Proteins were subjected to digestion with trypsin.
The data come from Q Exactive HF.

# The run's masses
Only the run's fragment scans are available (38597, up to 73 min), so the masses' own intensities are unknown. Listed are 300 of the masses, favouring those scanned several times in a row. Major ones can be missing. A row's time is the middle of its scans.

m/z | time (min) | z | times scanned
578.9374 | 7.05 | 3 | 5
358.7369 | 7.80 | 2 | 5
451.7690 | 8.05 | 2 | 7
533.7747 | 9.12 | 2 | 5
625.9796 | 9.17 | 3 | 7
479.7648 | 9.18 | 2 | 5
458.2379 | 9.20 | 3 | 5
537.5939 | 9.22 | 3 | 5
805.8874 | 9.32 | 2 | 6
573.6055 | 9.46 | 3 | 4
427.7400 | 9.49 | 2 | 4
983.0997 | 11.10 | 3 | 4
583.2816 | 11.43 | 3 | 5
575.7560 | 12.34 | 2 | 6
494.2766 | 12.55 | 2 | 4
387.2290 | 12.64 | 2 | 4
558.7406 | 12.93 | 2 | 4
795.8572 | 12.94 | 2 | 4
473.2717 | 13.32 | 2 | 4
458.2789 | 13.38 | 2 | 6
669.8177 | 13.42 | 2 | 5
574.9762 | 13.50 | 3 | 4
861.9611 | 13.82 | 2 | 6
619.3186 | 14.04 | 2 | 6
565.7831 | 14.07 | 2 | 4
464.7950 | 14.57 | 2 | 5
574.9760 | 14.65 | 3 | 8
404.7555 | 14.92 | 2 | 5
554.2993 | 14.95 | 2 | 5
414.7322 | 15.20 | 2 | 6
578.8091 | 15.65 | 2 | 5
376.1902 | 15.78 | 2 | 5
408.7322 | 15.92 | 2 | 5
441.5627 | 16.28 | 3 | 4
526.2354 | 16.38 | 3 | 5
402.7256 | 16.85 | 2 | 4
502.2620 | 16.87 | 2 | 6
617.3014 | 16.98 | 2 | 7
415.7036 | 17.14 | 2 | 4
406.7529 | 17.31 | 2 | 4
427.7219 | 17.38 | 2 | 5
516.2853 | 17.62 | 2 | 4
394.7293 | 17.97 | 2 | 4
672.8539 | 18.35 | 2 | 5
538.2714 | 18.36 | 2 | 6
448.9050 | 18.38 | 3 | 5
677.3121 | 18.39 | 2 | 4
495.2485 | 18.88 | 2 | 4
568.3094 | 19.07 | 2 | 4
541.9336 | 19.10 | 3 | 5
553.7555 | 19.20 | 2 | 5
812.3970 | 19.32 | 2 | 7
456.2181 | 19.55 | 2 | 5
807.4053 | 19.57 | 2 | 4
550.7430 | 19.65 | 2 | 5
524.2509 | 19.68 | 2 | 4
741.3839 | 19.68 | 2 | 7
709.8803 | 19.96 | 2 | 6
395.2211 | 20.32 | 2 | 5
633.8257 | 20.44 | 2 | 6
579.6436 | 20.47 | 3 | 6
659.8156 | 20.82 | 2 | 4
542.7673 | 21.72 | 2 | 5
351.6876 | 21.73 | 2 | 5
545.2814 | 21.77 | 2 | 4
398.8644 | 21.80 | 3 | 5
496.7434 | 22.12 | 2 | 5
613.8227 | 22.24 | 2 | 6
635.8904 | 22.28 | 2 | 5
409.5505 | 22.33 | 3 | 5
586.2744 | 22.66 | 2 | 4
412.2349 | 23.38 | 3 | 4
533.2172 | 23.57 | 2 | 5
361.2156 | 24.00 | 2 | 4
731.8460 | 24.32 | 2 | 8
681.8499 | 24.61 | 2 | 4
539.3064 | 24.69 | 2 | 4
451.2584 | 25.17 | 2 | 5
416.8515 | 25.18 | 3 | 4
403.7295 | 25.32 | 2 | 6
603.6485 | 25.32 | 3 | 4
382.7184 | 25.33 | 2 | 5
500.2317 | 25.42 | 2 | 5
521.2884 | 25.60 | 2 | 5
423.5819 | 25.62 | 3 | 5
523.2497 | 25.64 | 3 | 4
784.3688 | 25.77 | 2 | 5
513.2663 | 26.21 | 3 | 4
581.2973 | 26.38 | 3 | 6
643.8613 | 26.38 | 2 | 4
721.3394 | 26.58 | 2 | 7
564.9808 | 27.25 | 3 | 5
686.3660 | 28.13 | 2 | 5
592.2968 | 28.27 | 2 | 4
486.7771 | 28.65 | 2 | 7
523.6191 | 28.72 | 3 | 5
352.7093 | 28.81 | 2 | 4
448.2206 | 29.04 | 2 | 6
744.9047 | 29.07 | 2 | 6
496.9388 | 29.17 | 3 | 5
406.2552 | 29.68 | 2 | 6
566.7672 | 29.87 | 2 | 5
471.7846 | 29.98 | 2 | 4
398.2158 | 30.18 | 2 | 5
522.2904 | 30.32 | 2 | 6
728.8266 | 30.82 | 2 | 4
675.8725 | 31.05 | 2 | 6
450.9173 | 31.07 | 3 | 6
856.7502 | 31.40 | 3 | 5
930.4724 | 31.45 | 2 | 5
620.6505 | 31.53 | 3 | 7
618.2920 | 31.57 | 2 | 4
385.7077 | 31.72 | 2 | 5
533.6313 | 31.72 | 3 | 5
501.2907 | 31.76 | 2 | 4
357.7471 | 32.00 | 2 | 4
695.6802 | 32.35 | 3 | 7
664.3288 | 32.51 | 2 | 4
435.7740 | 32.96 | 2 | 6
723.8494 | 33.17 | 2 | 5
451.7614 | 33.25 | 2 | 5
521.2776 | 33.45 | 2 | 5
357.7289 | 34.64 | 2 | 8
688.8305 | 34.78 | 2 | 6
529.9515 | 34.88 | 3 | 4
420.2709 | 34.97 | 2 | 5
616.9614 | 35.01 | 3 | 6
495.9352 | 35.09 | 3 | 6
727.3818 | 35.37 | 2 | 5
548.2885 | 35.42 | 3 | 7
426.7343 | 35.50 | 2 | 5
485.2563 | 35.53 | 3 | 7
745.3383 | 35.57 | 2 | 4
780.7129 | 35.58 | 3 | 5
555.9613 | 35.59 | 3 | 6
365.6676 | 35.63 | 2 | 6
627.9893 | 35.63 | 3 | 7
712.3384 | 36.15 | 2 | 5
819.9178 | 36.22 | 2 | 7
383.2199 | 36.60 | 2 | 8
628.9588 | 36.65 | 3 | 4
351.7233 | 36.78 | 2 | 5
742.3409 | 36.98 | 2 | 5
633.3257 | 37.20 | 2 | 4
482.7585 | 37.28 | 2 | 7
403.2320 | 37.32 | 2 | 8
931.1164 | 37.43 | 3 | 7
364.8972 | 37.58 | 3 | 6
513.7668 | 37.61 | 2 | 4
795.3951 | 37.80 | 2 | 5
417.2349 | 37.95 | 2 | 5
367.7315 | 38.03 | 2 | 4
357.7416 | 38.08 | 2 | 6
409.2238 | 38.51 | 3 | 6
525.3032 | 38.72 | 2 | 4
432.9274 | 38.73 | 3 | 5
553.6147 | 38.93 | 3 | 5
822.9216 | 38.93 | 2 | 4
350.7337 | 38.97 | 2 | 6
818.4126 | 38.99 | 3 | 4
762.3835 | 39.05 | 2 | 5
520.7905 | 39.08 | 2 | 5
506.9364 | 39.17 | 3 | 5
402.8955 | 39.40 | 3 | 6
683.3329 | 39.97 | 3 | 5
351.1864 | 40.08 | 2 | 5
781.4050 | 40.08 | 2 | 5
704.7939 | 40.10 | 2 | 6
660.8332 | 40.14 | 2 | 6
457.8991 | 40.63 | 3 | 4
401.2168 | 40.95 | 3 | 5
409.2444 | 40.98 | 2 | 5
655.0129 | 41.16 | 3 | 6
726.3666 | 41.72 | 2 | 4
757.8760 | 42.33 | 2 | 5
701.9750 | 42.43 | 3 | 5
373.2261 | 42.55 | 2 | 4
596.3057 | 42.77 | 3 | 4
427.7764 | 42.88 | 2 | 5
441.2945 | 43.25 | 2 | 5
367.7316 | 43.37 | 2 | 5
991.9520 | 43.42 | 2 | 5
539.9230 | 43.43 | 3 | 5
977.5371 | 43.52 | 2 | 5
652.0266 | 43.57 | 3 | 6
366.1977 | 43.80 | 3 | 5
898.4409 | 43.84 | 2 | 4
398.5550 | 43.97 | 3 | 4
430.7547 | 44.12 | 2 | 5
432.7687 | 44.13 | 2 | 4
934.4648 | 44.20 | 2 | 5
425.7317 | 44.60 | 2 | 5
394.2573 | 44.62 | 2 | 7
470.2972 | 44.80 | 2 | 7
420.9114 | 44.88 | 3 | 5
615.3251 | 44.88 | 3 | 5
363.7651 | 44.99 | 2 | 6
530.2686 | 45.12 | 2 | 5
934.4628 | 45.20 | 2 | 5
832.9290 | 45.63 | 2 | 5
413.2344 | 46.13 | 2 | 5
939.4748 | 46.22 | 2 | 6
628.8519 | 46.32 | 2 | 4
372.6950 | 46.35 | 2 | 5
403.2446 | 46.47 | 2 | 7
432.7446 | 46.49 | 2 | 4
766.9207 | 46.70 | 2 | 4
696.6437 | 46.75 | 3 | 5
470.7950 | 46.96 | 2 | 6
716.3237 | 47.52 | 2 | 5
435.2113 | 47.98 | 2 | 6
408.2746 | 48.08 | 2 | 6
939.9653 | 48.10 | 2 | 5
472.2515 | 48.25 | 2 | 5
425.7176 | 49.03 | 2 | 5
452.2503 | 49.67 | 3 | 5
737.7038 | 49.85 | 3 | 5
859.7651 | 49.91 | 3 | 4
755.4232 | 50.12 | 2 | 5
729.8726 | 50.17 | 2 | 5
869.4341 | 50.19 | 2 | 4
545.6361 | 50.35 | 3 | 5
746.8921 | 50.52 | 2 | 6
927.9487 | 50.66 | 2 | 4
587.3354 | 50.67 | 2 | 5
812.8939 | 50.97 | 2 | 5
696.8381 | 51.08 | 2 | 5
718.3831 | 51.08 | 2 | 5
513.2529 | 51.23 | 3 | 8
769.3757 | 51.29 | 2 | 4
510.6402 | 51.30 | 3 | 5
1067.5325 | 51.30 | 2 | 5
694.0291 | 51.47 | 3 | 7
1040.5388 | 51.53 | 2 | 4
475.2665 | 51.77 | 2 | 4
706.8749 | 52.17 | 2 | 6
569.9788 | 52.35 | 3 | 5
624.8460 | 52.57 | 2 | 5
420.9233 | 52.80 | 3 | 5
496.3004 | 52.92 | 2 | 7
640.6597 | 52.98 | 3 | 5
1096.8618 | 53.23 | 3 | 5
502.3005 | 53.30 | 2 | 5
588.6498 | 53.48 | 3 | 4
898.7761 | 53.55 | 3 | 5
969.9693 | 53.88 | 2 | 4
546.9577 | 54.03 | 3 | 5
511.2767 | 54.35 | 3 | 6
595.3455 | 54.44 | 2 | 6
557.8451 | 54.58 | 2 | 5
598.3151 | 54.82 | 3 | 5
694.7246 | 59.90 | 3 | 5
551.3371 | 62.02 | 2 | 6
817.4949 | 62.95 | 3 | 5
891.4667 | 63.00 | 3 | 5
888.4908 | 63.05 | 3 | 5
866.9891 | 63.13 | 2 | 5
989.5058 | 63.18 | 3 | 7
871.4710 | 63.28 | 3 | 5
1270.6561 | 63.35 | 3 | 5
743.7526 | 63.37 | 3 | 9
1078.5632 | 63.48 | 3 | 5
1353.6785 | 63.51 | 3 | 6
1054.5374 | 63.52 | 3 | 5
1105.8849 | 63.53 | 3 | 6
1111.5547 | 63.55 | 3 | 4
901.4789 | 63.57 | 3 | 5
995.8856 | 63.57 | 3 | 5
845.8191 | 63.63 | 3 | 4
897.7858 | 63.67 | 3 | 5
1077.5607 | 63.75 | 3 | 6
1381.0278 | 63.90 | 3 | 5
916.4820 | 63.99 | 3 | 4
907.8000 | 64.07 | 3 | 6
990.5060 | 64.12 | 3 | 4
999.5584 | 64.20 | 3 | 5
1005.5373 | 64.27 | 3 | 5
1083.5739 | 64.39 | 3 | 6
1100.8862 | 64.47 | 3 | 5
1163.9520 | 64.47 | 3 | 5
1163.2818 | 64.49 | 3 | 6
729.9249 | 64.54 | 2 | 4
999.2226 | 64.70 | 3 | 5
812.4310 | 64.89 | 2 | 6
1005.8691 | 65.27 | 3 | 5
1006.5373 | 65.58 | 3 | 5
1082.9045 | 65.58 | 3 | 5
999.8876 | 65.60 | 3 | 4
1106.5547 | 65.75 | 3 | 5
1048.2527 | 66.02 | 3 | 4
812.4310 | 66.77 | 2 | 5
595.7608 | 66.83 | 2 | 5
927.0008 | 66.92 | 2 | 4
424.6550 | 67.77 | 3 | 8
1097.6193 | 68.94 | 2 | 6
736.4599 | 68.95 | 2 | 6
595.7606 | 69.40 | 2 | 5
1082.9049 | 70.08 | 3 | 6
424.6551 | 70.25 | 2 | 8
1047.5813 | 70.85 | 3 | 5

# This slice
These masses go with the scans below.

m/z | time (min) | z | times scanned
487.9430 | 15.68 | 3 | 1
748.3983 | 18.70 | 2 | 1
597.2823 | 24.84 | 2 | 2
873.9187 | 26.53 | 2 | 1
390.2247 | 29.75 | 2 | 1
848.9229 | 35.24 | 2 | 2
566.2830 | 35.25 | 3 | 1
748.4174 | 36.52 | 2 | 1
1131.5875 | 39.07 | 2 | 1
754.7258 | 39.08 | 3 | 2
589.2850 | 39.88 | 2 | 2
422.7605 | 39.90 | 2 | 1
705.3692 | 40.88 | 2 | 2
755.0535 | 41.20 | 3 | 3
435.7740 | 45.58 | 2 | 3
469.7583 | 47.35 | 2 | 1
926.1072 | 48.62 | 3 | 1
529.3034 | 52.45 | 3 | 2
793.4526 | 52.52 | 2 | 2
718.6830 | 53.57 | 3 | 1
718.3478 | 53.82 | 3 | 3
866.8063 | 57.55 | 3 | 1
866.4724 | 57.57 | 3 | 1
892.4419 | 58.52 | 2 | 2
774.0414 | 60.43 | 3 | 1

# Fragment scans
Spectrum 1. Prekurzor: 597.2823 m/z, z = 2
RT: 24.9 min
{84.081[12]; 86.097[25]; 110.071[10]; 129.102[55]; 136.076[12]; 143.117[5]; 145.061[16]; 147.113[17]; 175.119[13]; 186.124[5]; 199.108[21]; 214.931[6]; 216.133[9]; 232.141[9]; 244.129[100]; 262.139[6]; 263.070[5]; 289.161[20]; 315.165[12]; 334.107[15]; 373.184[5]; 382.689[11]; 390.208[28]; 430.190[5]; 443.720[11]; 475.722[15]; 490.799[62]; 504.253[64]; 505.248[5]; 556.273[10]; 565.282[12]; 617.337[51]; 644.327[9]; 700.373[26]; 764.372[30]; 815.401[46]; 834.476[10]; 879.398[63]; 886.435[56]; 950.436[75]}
Fragment ions: 86.097 -> Imm-L/I, 145.061 -> b2, 175.119 -> y1, 216.133 -> a3, 232.141 -> y2, 244.129 -> b3, 263.070 -> int(DM(+15.99)), 289.161 -> y3, 315.165 -> b4, 334.107 -> int(ADM(+15.99)), 373.184 -> y4-NH3, 382.689 -> y7(2+), 390.208 -> y4, 430.190 -> b5, 443.720 -> y9-CH4SO(2+), 475.722 -> y9(2+), 504.253 -> y5, 565.282 -> precursor-CH4SO(2+), 617.337 -> y6, 700.373 -> y7-CH4SO, 764.372 -> y7, 815.401 -> y8-CH4SO, 879.398 -> y8, 886.435 -> y9-CH4SO, 950.436 -> y9
Proposed peptide: SGVADM(+15.99)LNTGGR (99%)

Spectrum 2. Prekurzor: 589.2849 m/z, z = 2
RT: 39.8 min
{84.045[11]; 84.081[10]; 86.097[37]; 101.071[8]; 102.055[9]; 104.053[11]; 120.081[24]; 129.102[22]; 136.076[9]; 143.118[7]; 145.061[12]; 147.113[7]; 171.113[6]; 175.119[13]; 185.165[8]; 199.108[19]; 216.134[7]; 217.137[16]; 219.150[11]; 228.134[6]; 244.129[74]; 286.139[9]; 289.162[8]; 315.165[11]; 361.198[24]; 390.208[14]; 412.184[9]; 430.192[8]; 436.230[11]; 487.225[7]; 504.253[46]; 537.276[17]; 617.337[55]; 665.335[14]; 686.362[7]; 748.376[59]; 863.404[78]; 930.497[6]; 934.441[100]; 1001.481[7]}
Against scan 1, this peptide measures about 15.99 Da lighter. Shared peaks include that scan's b3, b4, b5, y1, y3, y4, y5 and y6. Moved by the same mass: that scan's y7 to 748.376, y8 to 863.404, y9 to 934.441.
Fragment ions: 86.097 -> Imm-L/I, 104.053 -> Imm-M, 143.118 -> int(VA-CO), 145.061 -> b2, 171.113 -> int(VA), 175.119 -> y1, 216.134 -> a3, 228.134 -> int(LN), 244.129 -> b3, 286.139 -> int(VAD), 289.162 -> y3, 315.165 -> b4, 390.208 -> y4, 412.184 -> b5-H2O, 430.192 -> b5, 487.225 -> y5-NH3, 504.253 -> y5, 617.337 -> y6, 748.376 -> y7, 863.404 -> y8, 934.441 -> y9
Proposed peptide: SGVADMLNTGGR (99%)

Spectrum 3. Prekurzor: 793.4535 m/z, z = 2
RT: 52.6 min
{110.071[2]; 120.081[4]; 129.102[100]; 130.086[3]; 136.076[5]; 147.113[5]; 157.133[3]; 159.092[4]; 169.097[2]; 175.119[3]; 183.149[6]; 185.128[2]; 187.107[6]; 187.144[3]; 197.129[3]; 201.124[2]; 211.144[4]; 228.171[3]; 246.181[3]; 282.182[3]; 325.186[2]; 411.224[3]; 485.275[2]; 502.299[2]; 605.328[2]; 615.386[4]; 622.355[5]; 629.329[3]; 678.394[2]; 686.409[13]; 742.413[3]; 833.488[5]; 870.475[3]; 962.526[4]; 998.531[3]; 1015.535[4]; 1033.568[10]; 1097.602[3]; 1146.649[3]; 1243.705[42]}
Fragment ions: 120.081 -> Imm-F, 129.102 -> y1-H2O, 130.086 -> y1-NH3, 147.113 -> y1, 157.133 -> int(IA-CO), 183.149 -> int(PI-CO), 185.128 -> int(IA), 187.107 -> a2, 211.144 -> int(PI), 228.171 -> y2-H2O, 246.181 -> y2, 282.182 -> int(PIA), 325.186 -> b3-H2O, 411.224 -> int(PIAE), 485.275 -> y4-NH3, 502.299 -> y4, 615.386 -> y5, 622.355 -> y11(2+), 629.329 -> int(PIAEFA), 833.488 -> y7, 962.526 -> y8, 1033.568 -> y9, 1146.649 -> y10, 1243.705 -> y11
Proposed peptide: DVKPIAEFALQQVK (99%)

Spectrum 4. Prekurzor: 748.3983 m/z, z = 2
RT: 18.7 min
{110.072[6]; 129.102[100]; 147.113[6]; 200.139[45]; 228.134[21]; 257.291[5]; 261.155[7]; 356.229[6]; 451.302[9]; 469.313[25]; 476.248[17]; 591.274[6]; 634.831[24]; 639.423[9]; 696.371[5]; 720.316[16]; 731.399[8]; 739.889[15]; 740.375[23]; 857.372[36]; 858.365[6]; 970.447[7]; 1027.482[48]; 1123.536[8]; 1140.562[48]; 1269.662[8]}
Fragment ions: 110.072 -> Imm-H, 129.102 -> y1-H2O, 147.113 -> y1, 200.139 -> a2, 228.134 -> b2, 261.155 -> y2, 356.229 -> b3, 451.302 -> b4-H2O, 469.313 -> b4, 476.248 -> y4, 591.274 -> y5, 634.831 -> y11(2+), 639.423 -> b6, 720.316 -> y6, 739.889 -> precursor-NH3(2+), 857.372 -> y7, 970.447 -> y8, 1027.482 -> y9, 1123.536 -> y10-NH3, 1140.562 -> y10
Proposed peptide: NLKLGIHEDSQNK (99%)

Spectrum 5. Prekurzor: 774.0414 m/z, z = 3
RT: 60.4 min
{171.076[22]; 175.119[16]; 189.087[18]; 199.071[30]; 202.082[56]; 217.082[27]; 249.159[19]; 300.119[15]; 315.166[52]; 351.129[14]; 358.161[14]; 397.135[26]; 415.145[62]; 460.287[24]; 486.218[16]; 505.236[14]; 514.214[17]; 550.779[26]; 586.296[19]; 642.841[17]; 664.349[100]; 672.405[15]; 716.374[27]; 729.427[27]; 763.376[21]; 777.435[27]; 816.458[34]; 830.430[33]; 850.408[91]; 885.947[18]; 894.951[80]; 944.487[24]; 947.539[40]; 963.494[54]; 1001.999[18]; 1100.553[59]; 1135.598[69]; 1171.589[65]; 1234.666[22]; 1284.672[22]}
Fragment ions: 175.119 -> y1, 189.087 -> a2, 199.071 -> b2-H2O, 217.082 -> b2, 300.119 -> b3-H2O, 358.161 -> int(EDL), 415.145 -> b4-H2O, 460.287 -> y4, 514.214 -> b5-H2O, 550.779 -> y10(2+), 586.296 -> y11(2+), 642.841 -> y12(2+), 716.374 -> y13(2+), 830.430 -> y15(2+), 850.408 -> y8, 885.947 -> y16-H2O(2+), 894.951 -> y16(2+), 944.487 -> y17(2+), 963.494 -> y9, 1001.999 -> y18(2+), 1100.553 -> y10, 1171.589 -> y11, 1284.672 -> y12
Proposed peptide: ESTDVEDLFIAHIAGM(+15.99)DTLAR (99%)
Likely co-fragmented peptide: SNLVGMGIIPLC(+57.02)FK/2 at m/z 774.92, with 202.082 -> b2, 315.166 -> b3, 664.349 -> y5, 777.435 -> y6, 947.539 -> y8, 1135.598 -> y10, 1234.666 -> y11

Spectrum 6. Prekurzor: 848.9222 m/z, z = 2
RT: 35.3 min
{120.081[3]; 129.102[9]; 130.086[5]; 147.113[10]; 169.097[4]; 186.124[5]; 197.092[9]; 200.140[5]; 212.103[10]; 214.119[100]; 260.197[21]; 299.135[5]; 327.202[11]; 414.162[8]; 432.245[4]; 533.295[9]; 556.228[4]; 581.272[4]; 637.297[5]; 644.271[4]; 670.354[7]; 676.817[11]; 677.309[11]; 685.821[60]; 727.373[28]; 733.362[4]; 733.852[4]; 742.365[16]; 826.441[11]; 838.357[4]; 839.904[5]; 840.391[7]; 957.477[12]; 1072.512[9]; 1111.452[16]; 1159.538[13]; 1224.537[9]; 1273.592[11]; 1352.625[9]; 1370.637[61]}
Fragment ions: no assignments
Proposed peptide: none found

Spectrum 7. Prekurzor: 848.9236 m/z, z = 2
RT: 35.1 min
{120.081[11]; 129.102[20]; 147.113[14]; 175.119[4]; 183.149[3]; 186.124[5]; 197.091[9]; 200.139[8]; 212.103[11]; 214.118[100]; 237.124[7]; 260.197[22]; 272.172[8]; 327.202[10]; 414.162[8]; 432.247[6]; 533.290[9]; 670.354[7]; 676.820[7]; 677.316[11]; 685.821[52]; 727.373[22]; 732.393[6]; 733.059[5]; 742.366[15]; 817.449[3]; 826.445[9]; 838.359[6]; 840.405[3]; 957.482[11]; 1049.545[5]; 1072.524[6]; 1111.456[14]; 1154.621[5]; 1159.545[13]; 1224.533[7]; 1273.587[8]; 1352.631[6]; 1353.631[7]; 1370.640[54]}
Fragment ions: no assignments
Proposed peptide: unassigned

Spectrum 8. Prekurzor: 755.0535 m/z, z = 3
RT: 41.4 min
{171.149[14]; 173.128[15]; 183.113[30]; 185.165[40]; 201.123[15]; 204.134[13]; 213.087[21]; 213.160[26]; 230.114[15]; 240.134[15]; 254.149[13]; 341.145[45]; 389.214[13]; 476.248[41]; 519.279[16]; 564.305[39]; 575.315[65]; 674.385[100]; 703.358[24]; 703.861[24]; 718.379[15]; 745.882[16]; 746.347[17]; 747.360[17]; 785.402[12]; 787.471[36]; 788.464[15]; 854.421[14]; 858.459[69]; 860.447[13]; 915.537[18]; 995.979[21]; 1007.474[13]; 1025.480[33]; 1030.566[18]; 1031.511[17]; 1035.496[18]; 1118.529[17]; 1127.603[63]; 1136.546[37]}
Fragment ions: 185.165 -> int(IV-CO), 201.123 -> y2-NH3, 213.087 -> int(PD), 213.160 -> int(IV), 230.114 -> y5-NH3(2+), 341.145 -> int(PDQ), 389.214 -> y4, 476.248 -> y5, 564.305 -> y11(2+), 575.315 -> y6, 674.385 -> y7, 785.402 -> b7, 787.471 -> y8, 915.537 -> y9, 1030.566 -> y10, 1031.511 -> b9-H2O, 1118.529 -> b10-H2O, 1127.603 -> y11, 1136.546 -> b10
Proposed peptide: LKEEN(+0.98)GITYSPDQIVVSNGAK (80%)

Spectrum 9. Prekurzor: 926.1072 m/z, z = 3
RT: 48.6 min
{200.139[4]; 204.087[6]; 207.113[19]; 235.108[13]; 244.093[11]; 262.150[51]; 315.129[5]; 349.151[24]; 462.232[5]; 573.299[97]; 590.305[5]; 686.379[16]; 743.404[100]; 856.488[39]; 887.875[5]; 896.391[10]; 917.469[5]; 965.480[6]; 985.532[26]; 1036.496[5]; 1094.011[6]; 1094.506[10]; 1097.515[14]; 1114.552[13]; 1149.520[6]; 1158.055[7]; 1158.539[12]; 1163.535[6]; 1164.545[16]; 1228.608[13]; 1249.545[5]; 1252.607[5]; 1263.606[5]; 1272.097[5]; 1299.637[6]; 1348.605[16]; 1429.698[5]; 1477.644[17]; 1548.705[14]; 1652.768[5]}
Fragment ions: 207.113 -> a2, 235.108 -> b2, 244.093 -> int(QD), 262.150 -> y2, 315.129 -> int(EAN), 349.151 -> b3, 462.232 -> b4, 573.299 -> y5, 686.379 -> y6, 743.404 -> y7, 856.488 -> y8, 887.875 -> b16-NH3(2+), 896.391 -> b16(2+), 985.532 -> y9, 1036.496 -> y19(2+), 1094.011 -> y20(2+), 1094.506 -> y20(2+) isotope, 1149.520 -> y21-NH3(2+), 1158.055 -> y21(2+), 1228.608 -> y11, 1249.545 -> b11, 1299.637 -> y12, 1348.605 -> b12, 1477.644 -> b13, 1548.705 -> b14
Proposed peptide: AYNLQDDGRDTVEANEELGLPVDSR (99%)

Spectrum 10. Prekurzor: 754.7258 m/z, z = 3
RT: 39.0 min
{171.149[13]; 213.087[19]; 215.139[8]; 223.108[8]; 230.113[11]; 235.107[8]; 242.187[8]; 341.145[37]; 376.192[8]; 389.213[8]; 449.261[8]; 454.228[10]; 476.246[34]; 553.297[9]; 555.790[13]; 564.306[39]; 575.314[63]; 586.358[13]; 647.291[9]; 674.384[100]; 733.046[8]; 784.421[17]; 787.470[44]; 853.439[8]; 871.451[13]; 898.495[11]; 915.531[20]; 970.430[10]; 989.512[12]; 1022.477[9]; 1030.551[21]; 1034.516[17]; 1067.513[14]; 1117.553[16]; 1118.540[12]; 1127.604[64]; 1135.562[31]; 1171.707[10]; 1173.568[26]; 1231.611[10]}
Fragment ions: 213.087 -> int(PD), 215.139 -> int(IT), 230.113 -> y5-NH3(2+), 242.187 -> b2, 341.145 -> int(PDQ), 389.213 -> y4, 449.261 -> y9-H2O(2+), 454.228 -> int(PDQI), 476.246 -> y5, 553.297 -> int(PDQIV), 555.790 -> y11-NH3(2+), 564.306 -> y11(2+), 575.314 -> y6, 674.384 -> y7, 784.421 -> b7, 787.470 -> y8, 898.495 -> y9-NH3, 915.531 -> y9, 1030.551 -> y10, 1117.553 -> b10-H2O, 1118.540 -> b10-NH3, 1127.604 -> y11, 1135.562 -> b10
Proposed peptide: LKEENGITYSPDQIVVSNGAK (99%)

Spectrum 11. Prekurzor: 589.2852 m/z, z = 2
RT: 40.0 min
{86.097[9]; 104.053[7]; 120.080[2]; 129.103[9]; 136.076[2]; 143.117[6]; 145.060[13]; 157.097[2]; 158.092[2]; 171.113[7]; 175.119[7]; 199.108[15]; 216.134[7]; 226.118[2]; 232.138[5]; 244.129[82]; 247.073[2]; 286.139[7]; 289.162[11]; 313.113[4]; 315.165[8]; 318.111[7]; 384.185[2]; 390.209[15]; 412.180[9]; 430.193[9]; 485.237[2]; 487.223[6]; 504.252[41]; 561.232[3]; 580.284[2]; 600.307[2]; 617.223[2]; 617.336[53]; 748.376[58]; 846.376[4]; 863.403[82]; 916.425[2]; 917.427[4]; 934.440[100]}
Same precursor as scan 2 and at about the same time. The peaks in common include that scan's y1, y3, y4, y5, y6, y7, y8 and y9.
Fragment ions: 86.097 -> Imm-L/I, 104.053 -> Imm-M, 129.103 -> int(GV-CO), 143.117 -> int(VA-CO), 145.060 -> b2, 157.097 -> int(GV), 158.092 -> y1-NH3, 171.113 -> int(VA), 175.119 -> y1, 216.134 -> a3, 226.118 -> b3-H2O, 232.138 -> y2, 244.129 -> b3, 247.073 -> int(DM), 286.139 -> int(VAD), 289.162 -> y3, 315.165 -> b4, 318.111 -> int(ADM), 390.209 -> y4, 412.180 -> b5-H2O, 430.193 -> b5, 487.223 -> y5-NH3, 504.252 -> y5, 561.232 -> b6, 580.284 -> precursor-H2O(2+), 600.307 -> y6-NH3, 617.336 -> y6, 748.376 -> y7, 846.376 -> y8-NH3, 863.403 -> y8, 916.425 -> y9-H2O, 934.440 -> y9
Proposed peptide: SGVADMLNTGGR (99%)

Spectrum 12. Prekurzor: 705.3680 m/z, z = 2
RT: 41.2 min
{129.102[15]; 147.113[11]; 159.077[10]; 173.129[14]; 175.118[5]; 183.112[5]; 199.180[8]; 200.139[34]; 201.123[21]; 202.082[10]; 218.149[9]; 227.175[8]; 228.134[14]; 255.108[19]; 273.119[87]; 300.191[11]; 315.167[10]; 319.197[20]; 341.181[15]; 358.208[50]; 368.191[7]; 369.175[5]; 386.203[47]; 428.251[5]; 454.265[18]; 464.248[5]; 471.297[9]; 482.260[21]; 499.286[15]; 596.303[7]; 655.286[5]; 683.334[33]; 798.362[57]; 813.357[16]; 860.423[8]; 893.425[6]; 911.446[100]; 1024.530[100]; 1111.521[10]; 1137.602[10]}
Fragment ions: 129.102 -> y1-H2O, 147.113 -> y1, 159.077 -> b2, 199.180 -> int(IL-CO), 200.139 -> y2-H2O, 201.123 -> y2-NH3, 202.082 -> int(SN), 218.149 -> y2, 227.175 -> int(IL), 228.134 -> int(NI), 255.108 -> b3-H2O, 273.119 -> b3, 315.167 -> int(SNI), 319.197 -> y3, 358.208 -> a4, 368.191 -> b4-H2O, 369.175 -> b4-NH3, 386.203 -> b4, 428.251 -> int(SNIL), 464.248 -> y4-H2O, 482.260 -> y4, 499.286 -> b5, 798.362 -> y7, 911.446 -> y8, 1024.530 -> y9
Proposed peptide: ASNILINSDYTAK (99%)
Likely co-fragmented peptide: SLVANLSAANC(+57.02)YK/2 at m/z 705.86, with 300.191 -> b3, 655.286 -> y5, 813.357 -> y7, 1111.521 -> y10

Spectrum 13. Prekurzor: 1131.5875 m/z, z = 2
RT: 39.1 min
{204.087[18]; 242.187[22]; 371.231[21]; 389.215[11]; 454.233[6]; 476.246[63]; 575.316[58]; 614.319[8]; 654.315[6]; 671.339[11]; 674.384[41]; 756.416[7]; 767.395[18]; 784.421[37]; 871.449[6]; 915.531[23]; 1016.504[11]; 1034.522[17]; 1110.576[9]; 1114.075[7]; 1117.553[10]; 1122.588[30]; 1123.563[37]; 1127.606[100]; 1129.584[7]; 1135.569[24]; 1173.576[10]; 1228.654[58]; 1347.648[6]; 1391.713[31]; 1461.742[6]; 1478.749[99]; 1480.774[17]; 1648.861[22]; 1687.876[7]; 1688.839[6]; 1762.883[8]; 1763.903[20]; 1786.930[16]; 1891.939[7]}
Same neutral mass as scan 10, at another charge and at about the same time. Recurring here: that scan's b7, b10, y4, y5, y6, y7, y9 and y11.
Fragment ions: 242.187 -> b2, 371.231 -> b3, 389.215 -> y4, 454.233 -> int(PDQI), 476.246 -> y5, 575.316 -> y6, 614.319 -> b5, 654.315 -> b6-NH3, 671.339 -> b6, 674.384 -> y7, 767.395 -> b7-NH3, 784.421 -> b7, 915.531 -> y9, 1110.576 -> y11-NH3, 1117.553 -> b10-H2O, 1122.588 -> precursor-H2O(2+), 1127.606 -> y11, 1135.569 -> b10, 1347.648 -> b12, 1461.742 -> y14-NH3, 1478.749 -> y14, 1648.861 -> y16, 1687.876 -> b15, 1762.883 -> y17, 1786.930 -> b16, 1891.939 -> y18
Proposed peptide: LKEENGITYSPDQIVVSNGAK (99%)

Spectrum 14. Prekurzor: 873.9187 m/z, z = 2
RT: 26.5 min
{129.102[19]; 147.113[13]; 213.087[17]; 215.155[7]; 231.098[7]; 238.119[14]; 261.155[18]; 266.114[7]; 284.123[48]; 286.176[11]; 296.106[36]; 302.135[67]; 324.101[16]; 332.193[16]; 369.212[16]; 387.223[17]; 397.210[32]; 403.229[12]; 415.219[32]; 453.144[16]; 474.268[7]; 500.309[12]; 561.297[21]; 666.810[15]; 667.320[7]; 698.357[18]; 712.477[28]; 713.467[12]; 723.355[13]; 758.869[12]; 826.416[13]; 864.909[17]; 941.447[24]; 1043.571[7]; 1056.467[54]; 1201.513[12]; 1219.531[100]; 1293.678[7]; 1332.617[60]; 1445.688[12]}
Fragment ions: 129.102 -> y1-H2O, 147.113 -> y1, 213.087 -> b2-H2O, 231.098 -> b2, 261.155 -> y2, 284.123 -> b3-H2O, 286.176 -> int(TAL), 302.135 -> b3, 332.193 -> y3, 387.223 -> a4, 397.210 -> b4-H2O, 403.229 -> y4, 415.219 -> b4, 474.268 -> y5, 561.297 -> y6, 666.810 -> y12(2+), 698.357 -> y7, 723.355 -> y13(2+), 758.869 -> y14(2+), 826.416 -> y8, 864.909 -> precursor-H2O(2+), 941.447 -> y9, 1056.467 -> y10, 1201.513 -> y11-H2O, 1219.531 -> y11, 1332.617 -> y12, 1445.688 -> y13
Proposed peptide: ETALLYDDQHSAAANK (99%)

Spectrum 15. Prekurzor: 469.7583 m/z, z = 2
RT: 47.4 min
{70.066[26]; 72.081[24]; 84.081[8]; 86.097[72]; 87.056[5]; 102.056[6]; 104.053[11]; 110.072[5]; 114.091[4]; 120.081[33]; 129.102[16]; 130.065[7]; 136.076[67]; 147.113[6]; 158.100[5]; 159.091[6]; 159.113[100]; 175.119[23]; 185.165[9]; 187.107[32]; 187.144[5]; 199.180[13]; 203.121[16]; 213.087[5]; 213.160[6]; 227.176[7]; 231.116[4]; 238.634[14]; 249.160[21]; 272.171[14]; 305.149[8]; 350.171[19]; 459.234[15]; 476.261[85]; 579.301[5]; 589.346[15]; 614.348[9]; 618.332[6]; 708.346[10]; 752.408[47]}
Fragment ions: 70.066 -> Imm-P, 72.081 -> Imm-V, 86.097 -> Imm-L/I, 120.081 -> Imm-F, 136.076 -> Imm-Y, 159.113 -> a2, 175.119 -> y1, 187.107 -> b2, 238.634 -> y4(2+), 350.171 -> b3, 459.234 -> y4-NH3, 476.261 -> y4, 589.346 -> y5, 752.408 -> y6
Proposed peptide: SVYIPGFR (50%) or SVYLPGFR (50%)
I/L variants: identical fragment masses.

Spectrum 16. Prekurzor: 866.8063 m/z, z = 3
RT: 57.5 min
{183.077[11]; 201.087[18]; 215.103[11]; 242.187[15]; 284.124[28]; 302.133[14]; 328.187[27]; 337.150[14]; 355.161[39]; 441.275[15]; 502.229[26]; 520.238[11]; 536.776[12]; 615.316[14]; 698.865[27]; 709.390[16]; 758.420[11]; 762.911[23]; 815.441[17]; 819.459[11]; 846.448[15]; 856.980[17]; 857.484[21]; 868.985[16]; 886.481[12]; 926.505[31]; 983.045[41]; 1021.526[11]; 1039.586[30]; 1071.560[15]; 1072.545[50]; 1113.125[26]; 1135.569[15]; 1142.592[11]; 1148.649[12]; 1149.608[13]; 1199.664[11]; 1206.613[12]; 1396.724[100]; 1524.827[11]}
Fragment ions: 183.077 -> b2-H2O, 201.087 -> b2, 215.103 -> int(DV), 242.187 -> int(LK), 284.124 -> b3-H2O, 302.133 -> b3, 328.187 -> int(LDV), 355.161 -> b4-H2O, 441.275 -> int(LLDV), 502.229 -> b5-H2O, 520.238 -> b5, 536.776 -> y9(2+), 615.316 -> b6-H2O, 698.865 -> y12(2+), 709.390 -> y6, 762.911 -> y13(2+), 819.459 -> y14(2+), 846.448 -> y7, 868.985 -> y15(2+), 926.505 -> y16(2+), 983.045 -> y17(2+), 1039.586 -> y18(2+), 1072.545 -> y9, 1113.125 -> y19(2+), 1148.649 -> y20(2+), 1396.724 -> y12, 1524.827 -> y13
Proposed peptide: EATAFLLDVLKPNLPEHGYLQTK selected as M+1 (99%)

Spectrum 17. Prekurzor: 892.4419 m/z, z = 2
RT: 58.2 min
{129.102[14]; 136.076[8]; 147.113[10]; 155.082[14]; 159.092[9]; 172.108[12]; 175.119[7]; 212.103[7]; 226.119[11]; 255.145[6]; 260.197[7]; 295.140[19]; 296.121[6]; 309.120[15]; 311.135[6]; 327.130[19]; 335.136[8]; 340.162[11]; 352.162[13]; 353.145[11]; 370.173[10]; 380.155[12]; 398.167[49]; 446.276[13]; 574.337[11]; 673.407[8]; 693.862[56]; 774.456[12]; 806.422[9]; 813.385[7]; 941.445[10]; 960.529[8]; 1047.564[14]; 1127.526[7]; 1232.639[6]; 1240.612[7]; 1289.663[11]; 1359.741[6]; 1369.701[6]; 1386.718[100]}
Fragment ions: 129.102 -> y1-H2O, 147.113 -> y1, 155.082 -> int(GP), 159.092 -> Imm-W, 212.103 -> int(GPG), 226.119 -> int(PGA), 260.197 -> y2, 309.120 -> b4-H2O, 327.130 -> b4, 340.162 -> int(PGGQ), 370.173 -> a5, 380.155 -> b5-H2O, 398.167 -> b5, 446.276 -> y3, 574.337 -> y4, 673.407 -> y5, 693.862 -> y12(2+), 774.456 -> y6, 806.422 -> y15(2+), 960.529 -> y7, 1047.564 -> y8, 1232.639 -> y10, 1289.663 -> y11, 1369.701 -> y12-NH3, 1386.718 -> y12
Proposed peptide: DGPGAPGGQSWTVQWLK (99%)

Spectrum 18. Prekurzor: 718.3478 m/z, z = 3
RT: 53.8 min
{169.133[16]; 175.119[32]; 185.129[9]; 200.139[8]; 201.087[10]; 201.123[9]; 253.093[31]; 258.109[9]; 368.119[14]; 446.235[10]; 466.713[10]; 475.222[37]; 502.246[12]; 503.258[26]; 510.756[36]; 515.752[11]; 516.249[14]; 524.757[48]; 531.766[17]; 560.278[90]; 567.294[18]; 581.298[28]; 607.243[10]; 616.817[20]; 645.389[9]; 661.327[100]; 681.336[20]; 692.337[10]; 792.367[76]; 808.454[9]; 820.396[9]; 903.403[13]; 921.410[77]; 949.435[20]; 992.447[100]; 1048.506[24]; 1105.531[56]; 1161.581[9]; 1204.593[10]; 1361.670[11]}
Fragment ions: 175.119 -> y1, 185.129 -> int(IA), 253.093 -> b2, 258.109 -> int(QE), 368.119 -> b3, 446.235 -> y4, 466.713 -> b8-NH3(2+), 475.222 -> b8(2+), 503.258 -> y5, 515.752 -> b9-H2O(2+), 516.249 -> b9-NH3(2+), 524.757 -> b9(2+), 581.298 -> b10(2+), 616.817 -> b11(2+), 692.337 -> b6, 820.396 -> b7, 903.403 -> y9-H2O, 921.410 -> y9, 949.435 -> b8, 992.447 -> y10, 1048.506 -> b9, 1105.531 -> y11, 1161.581 -> b10, 1204.593 -> y12
Proposed peptide: DHDKPVQEVIAAMTN(+0.98)GGVDR (90%)

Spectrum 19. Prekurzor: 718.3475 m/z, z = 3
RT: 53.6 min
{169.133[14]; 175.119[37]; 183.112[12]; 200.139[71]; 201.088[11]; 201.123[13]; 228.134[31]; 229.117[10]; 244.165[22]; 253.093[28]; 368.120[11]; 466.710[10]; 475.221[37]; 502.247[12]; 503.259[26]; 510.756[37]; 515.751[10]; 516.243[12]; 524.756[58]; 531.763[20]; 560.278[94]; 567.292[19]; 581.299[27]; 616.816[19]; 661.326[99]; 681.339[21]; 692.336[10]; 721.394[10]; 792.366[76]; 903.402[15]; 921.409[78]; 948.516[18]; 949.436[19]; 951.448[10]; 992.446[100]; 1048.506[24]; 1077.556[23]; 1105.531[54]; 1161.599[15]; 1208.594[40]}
The same precursor as scan 18 and at about the same time. The peaks in common include that scan's b10, b10(2+), b11(2+), y1, y5, y9, y10 and y11.
Fragment ions: 175.119 -> y1, 200.139 -> int(VQ-CO), 201.123 -> int(EV-CO), 228.134 -> int(VQ), 229.117 -> int(EV), 253.093 -> b2, 368.120 -> b3, 466.710 -> b8-NH3(2+), 475.221 -> b8(2+), 503.259 -> y5, 515.751 -> b9-H2O(2+), 516.243 -> b9-NH3(2+), 524.756 -> b9(2+), 581.299 -> b10(2+), 616.816 -> b11(2+), 692.336 -> b6, 903.402 -> y9-H2O, 921.409 -> y9, 949.436 -> b8, 992.446 -> y10, 1048.506 -> b9, 1105.531 -> y11, 1161.599 -> b10
Proposed peptide: DHDKPVQEVIAAMTN(+0.98)GGVDR (80%)

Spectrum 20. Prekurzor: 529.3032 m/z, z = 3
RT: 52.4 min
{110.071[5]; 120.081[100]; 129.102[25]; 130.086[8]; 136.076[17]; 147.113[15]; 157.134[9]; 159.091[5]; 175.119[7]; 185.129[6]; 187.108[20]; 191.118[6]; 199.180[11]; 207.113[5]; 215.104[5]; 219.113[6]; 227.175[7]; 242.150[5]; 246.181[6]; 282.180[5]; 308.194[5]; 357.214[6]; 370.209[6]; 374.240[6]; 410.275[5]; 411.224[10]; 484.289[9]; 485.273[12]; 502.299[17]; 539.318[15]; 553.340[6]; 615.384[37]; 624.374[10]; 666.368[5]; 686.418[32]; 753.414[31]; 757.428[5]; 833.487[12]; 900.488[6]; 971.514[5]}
Same neutral mass as scan 3, at another charge and at about the same time. Recurring here: that scan's y1, y2, y4, y5 and y7.
Fragment ions: 120.081 -> Imm-F, 129.102 -> y1-H2O, 130.086 -> y1-NH3, 147.113 -> y1, 157.134 -> int(IA-CO), 185.129 -> int(IA), 187.108 -> a2, 191.118 -> int(FA-CO), 215.104 -> b2, 219.113 -> int(FA), 242.150 -> int(LQ), 246.181 -> y2, 282.180 -> int(PIA), 308.194 -> y5(2+), 357.214 -> y3-NH3, 370.209 -> int(LQQ), 374.240 -> y3, 410.275 -> int(KPIA), 411.224 -> int(PIAE), 484.289 -> y4-H2O, 485.273 -> y4-NH3, 502.299 -> y4, 553.340 -> b5, 615.384 -> y5, 624.374 -> b6, 686.418 -> y6, 753.414 -> b7, 833.487 -> y7, 900.488 -> b8, 971.514 -> b9
Proposed peptide: DVKPIAEFALQQVK (99%)

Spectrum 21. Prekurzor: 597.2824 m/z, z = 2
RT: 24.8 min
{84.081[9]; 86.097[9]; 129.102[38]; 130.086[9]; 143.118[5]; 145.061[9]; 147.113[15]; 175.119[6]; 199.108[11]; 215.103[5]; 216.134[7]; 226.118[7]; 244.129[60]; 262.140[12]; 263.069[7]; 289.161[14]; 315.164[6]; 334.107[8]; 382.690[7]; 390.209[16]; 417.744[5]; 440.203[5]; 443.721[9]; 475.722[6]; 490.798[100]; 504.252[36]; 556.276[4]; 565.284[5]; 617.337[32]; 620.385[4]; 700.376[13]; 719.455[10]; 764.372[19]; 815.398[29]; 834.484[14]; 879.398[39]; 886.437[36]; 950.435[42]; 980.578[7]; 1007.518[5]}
Same precursor as scan 1 and at about the same time. Recurring here: scan 1's y4, y5, y6, y7, y7(2+), y8, y9 and y9(2+).
Fragment ions: 86.097 -> Imm-L/I, 145.061 -> b2, 175.119 -> y1, 216.134 -> a3, 226.118 -> b3-H2O, 244.129 -> b3, 263.069 -> int(DM(+15.99)), 289.161 -> y3, 315.164 -> b4, 334.107 -> int(ADM(+15.99)), 382.690 -> y7(2+), 390.209 -> y4, 440.203 -> y8(2+), 443.721 -> y9-CH4SO(2+), 475.722 -> y9(2+), 504.252 -> y5, 565.284 -> precursor-CH4SO(2+), 617.337 -> y6, 700.376 -> y7-CH4SO, 764.372 -> y7, 815.398 -> y8-CH4SO, 879.398 -> y8, 886.437 -> y9-CH4SO, 950.435 -> y9
Proposed peptide: SGVADM(+15.99)LNTGGR (99%)

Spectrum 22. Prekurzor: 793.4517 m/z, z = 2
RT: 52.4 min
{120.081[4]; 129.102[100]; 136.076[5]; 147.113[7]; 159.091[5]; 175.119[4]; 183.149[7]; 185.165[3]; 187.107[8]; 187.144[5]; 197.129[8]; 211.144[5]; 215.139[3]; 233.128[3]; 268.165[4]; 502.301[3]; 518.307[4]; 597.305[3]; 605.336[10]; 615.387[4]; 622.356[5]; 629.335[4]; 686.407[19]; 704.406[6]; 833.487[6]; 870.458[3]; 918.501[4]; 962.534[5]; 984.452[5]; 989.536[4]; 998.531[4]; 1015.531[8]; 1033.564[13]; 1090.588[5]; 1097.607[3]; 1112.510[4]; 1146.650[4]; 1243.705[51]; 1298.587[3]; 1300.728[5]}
Same neutral mass as scan 20, in a different charge state and at about the same time. Recurring here: scan 20's y1, y4, y5 and y7.
Fragment ions: 120.081 -> Imm-F, 129.102 -> y1-H2O, 147.113 -> y1, 187.107 -> a2, 502.301 -> y4, 615.387 -> y5, 622.356 -> y11(2+), 833.487 -> y7, 962.534 -> y8, 1033.564 -> y9, 1146.650 -> y10, 1243.705 -> y11
Proposed peptide: DVKPIAEFALQQVK (99%)

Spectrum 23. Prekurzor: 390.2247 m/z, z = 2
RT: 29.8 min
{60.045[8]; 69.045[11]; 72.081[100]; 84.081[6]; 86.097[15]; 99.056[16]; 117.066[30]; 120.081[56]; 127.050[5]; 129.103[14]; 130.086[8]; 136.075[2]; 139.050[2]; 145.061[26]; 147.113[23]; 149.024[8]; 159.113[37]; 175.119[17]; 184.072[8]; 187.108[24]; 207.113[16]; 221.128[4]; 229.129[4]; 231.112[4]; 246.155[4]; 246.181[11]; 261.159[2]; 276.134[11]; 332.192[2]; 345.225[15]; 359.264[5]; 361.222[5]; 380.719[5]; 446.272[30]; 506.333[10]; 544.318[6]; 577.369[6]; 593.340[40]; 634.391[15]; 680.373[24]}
Fragment ions: 60.045 -> Imm-S, 72.081 -> Imm-V, 120.081 -> Imm-F, 159.113 -> a2, 175.119 -> y1, 187.108 -> b2, 229.129 -> y2-NH3, 246.155 -> y2, 345.225 -> y3, 446.272 -> y4, 593.340 -> y5, 680.373 -> y6
Proposed peptide: VSFTVAR (95%)

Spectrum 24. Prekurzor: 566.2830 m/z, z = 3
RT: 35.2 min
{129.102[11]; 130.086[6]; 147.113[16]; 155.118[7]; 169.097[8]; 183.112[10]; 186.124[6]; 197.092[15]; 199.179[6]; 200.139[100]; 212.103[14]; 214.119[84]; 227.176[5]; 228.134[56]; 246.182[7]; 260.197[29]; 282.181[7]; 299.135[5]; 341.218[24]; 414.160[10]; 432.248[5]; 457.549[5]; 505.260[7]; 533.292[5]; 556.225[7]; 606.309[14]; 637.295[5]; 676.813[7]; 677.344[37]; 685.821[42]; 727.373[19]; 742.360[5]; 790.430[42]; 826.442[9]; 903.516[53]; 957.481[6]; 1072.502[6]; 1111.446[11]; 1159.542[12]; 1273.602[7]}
Fragment ions: no assignments
Proposed peptide: no reliable match

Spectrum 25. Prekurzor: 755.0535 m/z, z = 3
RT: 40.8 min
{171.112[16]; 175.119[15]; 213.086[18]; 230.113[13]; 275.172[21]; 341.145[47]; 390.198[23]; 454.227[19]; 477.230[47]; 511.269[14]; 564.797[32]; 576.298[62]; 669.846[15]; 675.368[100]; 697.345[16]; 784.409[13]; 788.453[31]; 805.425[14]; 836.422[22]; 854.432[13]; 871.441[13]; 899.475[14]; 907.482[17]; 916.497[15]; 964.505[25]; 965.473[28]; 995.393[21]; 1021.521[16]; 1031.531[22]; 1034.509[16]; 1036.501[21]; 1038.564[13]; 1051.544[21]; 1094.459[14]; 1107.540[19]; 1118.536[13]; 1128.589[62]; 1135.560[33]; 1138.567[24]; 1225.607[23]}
Against scan 13, this peptide measures about 0.98 Da heavier. The peaks in common include scan 13's b7 and b10. Shifted by that mass: scan 13's y4 to 390.198, y5 to 477.230, y6 to 576.298, y7 to 675.368, y11 to 1128.589.
Fragment ions: 171.112 -> int(GI), 213.086 -> int(PD), 230.113 -> y5-H2O(2+), 275.172 -> y3, 341.145 -> int(PDQ), 390.198 -> y4, 454.227 -> int(PDQI), 477.230 -> y5, 564.797 -> y11(2+), 576.298 -> y6, 675.368 -> y7, 784.409 -> b7, 788.453 -> y8, 899.475 -> y9-NH3, 1031.531 -> y10, 1118.536 -> b10-NH3, 1128.589 -> y11, 1135.560 -> b10
Proposed peptide: LKEENGITYSPDQIVVSN(+0.98)GAK (98%)

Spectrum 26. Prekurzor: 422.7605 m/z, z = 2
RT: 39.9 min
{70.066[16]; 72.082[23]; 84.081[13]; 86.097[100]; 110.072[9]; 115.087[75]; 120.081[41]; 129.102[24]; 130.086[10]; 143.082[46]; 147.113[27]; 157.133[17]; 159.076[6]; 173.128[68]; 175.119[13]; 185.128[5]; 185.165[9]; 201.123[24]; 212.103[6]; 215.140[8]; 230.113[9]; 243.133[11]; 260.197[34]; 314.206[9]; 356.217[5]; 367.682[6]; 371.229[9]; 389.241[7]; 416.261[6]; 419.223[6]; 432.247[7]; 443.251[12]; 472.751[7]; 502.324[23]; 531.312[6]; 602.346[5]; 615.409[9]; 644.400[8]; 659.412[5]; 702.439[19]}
Fragment ions: 72.082 -> Imm-V, 84.081 -> Imm-K-NH3, 86.097 -> Imm-L/I, 129.102 -> y1-H2O, 130.086 -> y1-NH3, 147.113 -> y1, 173.128 -> a2, 201.123 -> b2, 260.197 -> y2, 314.206 -> b3, 432.247 -> y4, 531.312 -> y5, 644.400 -> y6
Proposed peptide: TVLVGDIK (35%) or TVAAIELK (35%) or TVLELAAK (5%)
More than one sequence is compatible with the scan.

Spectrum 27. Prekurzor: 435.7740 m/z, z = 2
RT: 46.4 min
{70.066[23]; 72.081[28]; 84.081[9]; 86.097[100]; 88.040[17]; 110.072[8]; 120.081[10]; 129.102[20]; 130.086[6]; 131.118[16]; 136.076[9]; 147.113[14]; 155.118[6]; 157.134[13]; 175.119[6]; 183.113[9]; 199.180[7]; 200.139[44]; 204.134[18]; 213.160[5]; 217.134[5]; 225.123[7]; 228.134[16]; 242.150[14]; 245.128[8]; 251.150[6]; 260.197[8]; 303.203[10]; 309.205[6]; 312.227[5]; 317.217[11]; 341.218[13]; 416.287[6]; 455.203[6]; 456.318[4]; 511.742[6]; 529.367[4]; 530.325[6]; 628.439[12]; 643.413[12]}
Fragment ions: 72.081 -> Imm-V, 84.081 -> Imm-K-NH3, 86.097 -> Imm-L/I, 129.102 -> y1-H2O, 130.086 -> y1-NH3, 147.113 -> y1, 200.139 -> a2, 204.134 -> y2, 213.160 -> int(LV), 228.134 -> b2, 303.203 -> y3, 341.218 -> b3, 416.287 -> y4, 530.325 -> y5, 643.413 -> y6
Proposed peptide: NLLNLVGK (95%)

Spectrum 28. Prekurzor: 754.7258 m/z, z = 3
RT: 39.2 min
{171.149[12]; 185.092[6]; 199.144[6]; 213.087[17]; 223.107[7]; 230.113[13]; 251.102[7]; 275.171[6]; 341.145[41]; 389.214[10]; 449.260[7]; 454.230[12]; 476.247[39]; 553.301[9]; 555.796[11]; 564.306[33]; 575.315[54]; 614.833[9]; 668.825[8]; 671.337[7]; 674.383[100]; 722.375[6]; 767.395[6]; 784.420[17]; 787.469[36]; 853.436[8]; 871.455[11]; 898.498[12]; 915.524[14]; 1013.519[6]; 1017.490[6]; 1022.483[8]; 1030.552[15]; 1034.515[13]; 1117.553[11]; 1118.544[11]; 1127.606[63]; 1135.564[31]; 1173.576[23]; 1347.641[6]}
Same precursor as scan 10 and at about the same time. The peaks in common include scan 10's y5, y6, y7, y8, y9, y10, y11 and y11(2+).
Fragment ions: 171.149 -> int(VV-CO), 185.092 -> int(SP), 199.144 -> int(VV), 213.087 -> int(PD), 223.107 -> int(YS-CO), 230.113 -> y5-NH3(2+), 251.102 -> int(YS), 275.171 -> y3, 341.145 -> int(PDQ), 389.214 -> y4, 449.260 -> y9-H2O(2+), 454.230 -> int(PDQI), 476.247 -> y5, 553.301 -> int(PDQIV), 555.796 -> y11-NH3(2+), 564.306 -> y11(2+), 575.315 -> y6, 671.337 -> b6, 674.383 -> y7, 767.395 -> b7-NH3, 784.420 -> b7, 787.469 -> y8, 898.498 -> y9-NH3, 915.524 -> y9, 1013.519 -> y10-NH3, 1030.552 -> y10, 1117.553 -> b10-H2O, 1118.544 -> b10-NH3, 1127.606 -> y11, 1135.564 -> b10, 1347.641 -> b12
Proposed peptide: LKEENGITYSPDQIVVSNGAK (99%)

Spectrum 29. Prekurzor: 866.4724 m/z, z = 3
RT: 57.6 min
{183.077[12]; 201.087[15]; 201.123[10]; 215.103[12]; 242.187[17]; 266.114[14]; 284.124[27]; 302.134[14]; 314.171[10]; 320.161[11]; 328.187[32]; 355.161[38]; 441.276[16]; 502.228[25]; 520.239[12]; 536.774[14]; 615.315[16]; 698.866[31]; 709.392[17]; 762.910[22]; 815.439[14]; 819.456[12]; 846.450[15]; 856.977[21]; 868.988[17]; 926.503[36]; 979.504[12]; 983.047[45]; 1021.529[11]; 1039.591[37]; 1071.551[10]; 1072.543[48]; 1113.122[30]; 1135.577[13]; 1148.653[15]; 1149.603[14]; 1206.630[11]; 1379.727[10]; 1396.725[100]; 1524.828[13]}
Fragment ions: 183.077 -> b2-H2O, 201.087 -> b2, 215.103 -> int(DV), 242.187 -> int(LK), 284.124 -> b3-H2O, 302.134 -> b3, 320.161 -> int(TAF), 328.187 -> int(LDV), 355.161 -> b4-H2O, 502.228 -> b5-H2O, 520.239 -> b5, 536.774 -> y9(2+), 615.315 -> b6-H2O, 698.866 -> y12(2+), 709.392 -> y6, 762.910 -> y13(2+), 819.456 -> y14(2+), 846.450 -> y7, 868.988 -> y15(2+), 926.503 -> y16(2+), 983.047 -> y17(2+), 1039.591 -> y18(2+), 1072.543 -> y9, 1113.122 -> y19(2+), 1148.653 -> y20(2+), 1396.725 -> y12, 1524.828 -> y13
Proposed peptide: EATAFLLDVLKPNLPEHGYLQTK (99%)

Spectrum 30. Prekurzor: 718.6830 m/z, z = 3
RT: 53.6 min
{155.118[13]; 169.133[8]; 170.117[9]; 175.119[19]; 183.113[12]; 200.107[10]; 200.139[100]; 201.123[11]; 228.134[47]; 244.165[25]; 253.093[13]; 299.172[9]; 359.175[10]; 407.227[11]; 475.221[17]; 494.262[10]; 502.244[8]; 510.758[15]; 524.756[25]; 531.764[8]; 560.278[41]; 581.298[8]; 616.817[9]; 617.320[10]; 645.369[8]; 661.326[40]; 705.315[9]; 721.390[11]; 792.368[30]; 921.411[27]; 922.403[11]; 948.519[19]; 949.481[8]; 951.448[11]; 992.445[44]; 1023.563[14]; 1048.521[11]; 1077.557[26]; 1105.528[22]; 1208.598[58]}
Fragment ions: 175.119 -> y1, 253.093 -> b2, 475.221 -> b8(2+), 524.756 -> b9(2+), 581.298 -> b10(2+), 616.817 -> b11(2+), 617.320 -> b11(2+) isotope, 921.411 -> y9, 992.445 -> y10, 1105.528 -> y11
Proposed peptide: DHDKPVQEVIAAMTN(+0.98)GGVDR selected as M+1 (85%)

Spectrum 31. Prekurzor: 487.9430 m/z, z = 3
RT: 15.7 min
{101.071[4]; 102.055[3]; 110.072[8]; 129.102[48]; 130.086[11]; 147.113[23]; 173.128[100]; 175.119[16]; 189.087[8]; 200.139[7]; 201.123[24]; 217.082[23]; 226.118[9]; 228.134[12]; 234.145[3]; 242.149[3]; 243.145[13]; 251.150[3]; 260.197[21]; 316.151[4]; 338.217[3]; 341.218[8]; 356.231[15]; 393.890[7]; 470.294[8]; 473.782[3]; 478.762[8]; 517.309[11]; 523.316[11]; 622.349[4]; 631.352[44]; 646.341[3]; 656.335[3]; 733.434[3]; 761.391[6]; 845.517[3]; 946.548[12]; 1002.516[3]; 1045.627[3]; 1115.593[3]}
Fragment ions: 102.055 -> Imm-E, 129.102 -> y1-H2O, 130.086 -> y1-NH3, 147.113 -> y1, 173.128 -> a2, 189.087 -> int(SE-CO), 201.123 -> b2, 217.082 -> int(SE), 260.197 -> y2, 316.151 -> int(VSE), 473.782 -> y8(2+), 523.316 -> y9(2+), 622.349 -> y11-H2O(2+), 631.352 -> y11(2+), 845.517 -> y7, 946.548 -> y8, 1045.627 -> y9
Proposed peptide: TVSEVTDDKKVIK (95%)

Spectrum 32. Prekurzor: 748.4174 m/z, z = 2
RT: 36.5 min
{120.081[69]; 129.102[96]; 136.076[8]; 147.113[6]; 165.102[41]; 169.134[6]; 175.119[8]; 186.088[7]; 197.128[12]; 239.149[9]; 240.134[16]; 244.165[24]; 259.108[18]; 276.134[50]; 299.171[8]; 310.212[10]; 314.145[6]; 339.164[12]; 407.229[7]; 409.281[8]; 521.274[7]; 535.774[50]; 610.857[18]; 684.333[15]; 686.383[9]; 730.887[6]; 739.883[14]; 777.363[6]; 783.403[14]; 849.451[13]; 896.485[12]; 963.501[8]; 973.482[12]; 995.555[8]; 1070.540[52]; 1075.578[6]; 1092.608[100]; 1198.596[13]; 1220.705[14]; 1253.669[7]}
Fragment ions: 120.081 -> Imm-F, 129.102 -> y1-H2O, 136.076 -> Imm-Y, 147.113 -> y1, 169.134 -> int(PV-CO), 197.128 -> int(PV), 244.165 -> y2, 259.108 -> b2-NH3, 276.134 -> b2, 310.212 -> int(PVI), 407.229 -> y3, 409.281 -> int(PVIV), 521.274 -> y4, 610.857 -> y10(2+), 684.333 -> y5, 686.383 -> int(PVIVYN), 783.403 -> y6, 896.485 -> y7, 995.555 -> y8, 1075.578 -> y9-NH3, 1092.608 -> y9, 1220.705 -> y10
Proposed peptide: FQKPVIVYNYPK (99%)

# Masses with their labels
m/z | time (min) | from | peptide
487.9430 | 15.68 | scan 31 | TVSEVTDDKKVIK
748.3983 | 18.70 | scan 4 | NLKLGIHEDSQNK
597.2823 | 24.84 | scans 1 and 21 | SGVADM(+15.99)LNTGGR
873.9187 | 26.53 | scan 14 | ETALLYDDQHSAAANK
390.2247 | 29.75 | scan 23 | VSFTVAR
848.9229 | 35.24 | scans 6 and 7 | unknown
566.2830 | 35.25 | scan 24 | unknown
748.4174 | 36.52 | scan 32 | FQKPVIVYNYPK
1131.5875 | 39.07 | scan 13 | LKEENGITYSPDQIVVSNGAK
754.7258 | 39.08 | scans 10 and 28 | LKEENGITYSPDQIVVSNGAK
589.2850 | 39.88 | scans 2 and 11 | SGVADMLNTGGR
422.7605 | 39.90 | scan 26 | TVLVGDIK (only a guess)
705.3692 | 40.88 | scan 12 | ASNILINSDYTAK
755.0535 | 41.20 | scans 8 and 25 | LKEENGITYSPDQIVVSN(+0.98)GAK
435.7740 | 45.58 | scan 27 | NLLNLVGK
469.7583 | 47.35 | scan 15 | SVYIPGFR (I or L uncertain)
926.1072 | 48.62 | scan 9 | AYNLQDDGRDTVEANEELGLPVDSR
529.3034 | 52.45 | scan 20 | DVKPIAEFALQQVK
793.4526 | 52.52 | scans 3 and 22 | DVKPIAEFALQQVK
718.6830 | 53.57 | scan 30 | DHDKPVQEVIAAMTN(+0.98)GGVDR selected as M+1
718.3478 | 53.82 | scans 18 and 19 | DHDKPVQEVIAAMTN(+0.98)GGVDR
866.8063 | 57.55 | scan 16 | EATAFLLDVLKPNLPEHGYLQTK selected as M+1
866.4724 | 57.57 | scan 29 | EATAFLLDVLKPNLPEHGYLQTK
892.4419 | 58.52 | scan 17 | DGPGAPGGQSWTVQWLK
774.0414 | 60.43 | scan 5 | ESTDVEDLFIAHIAGM(+15.99)DTLAR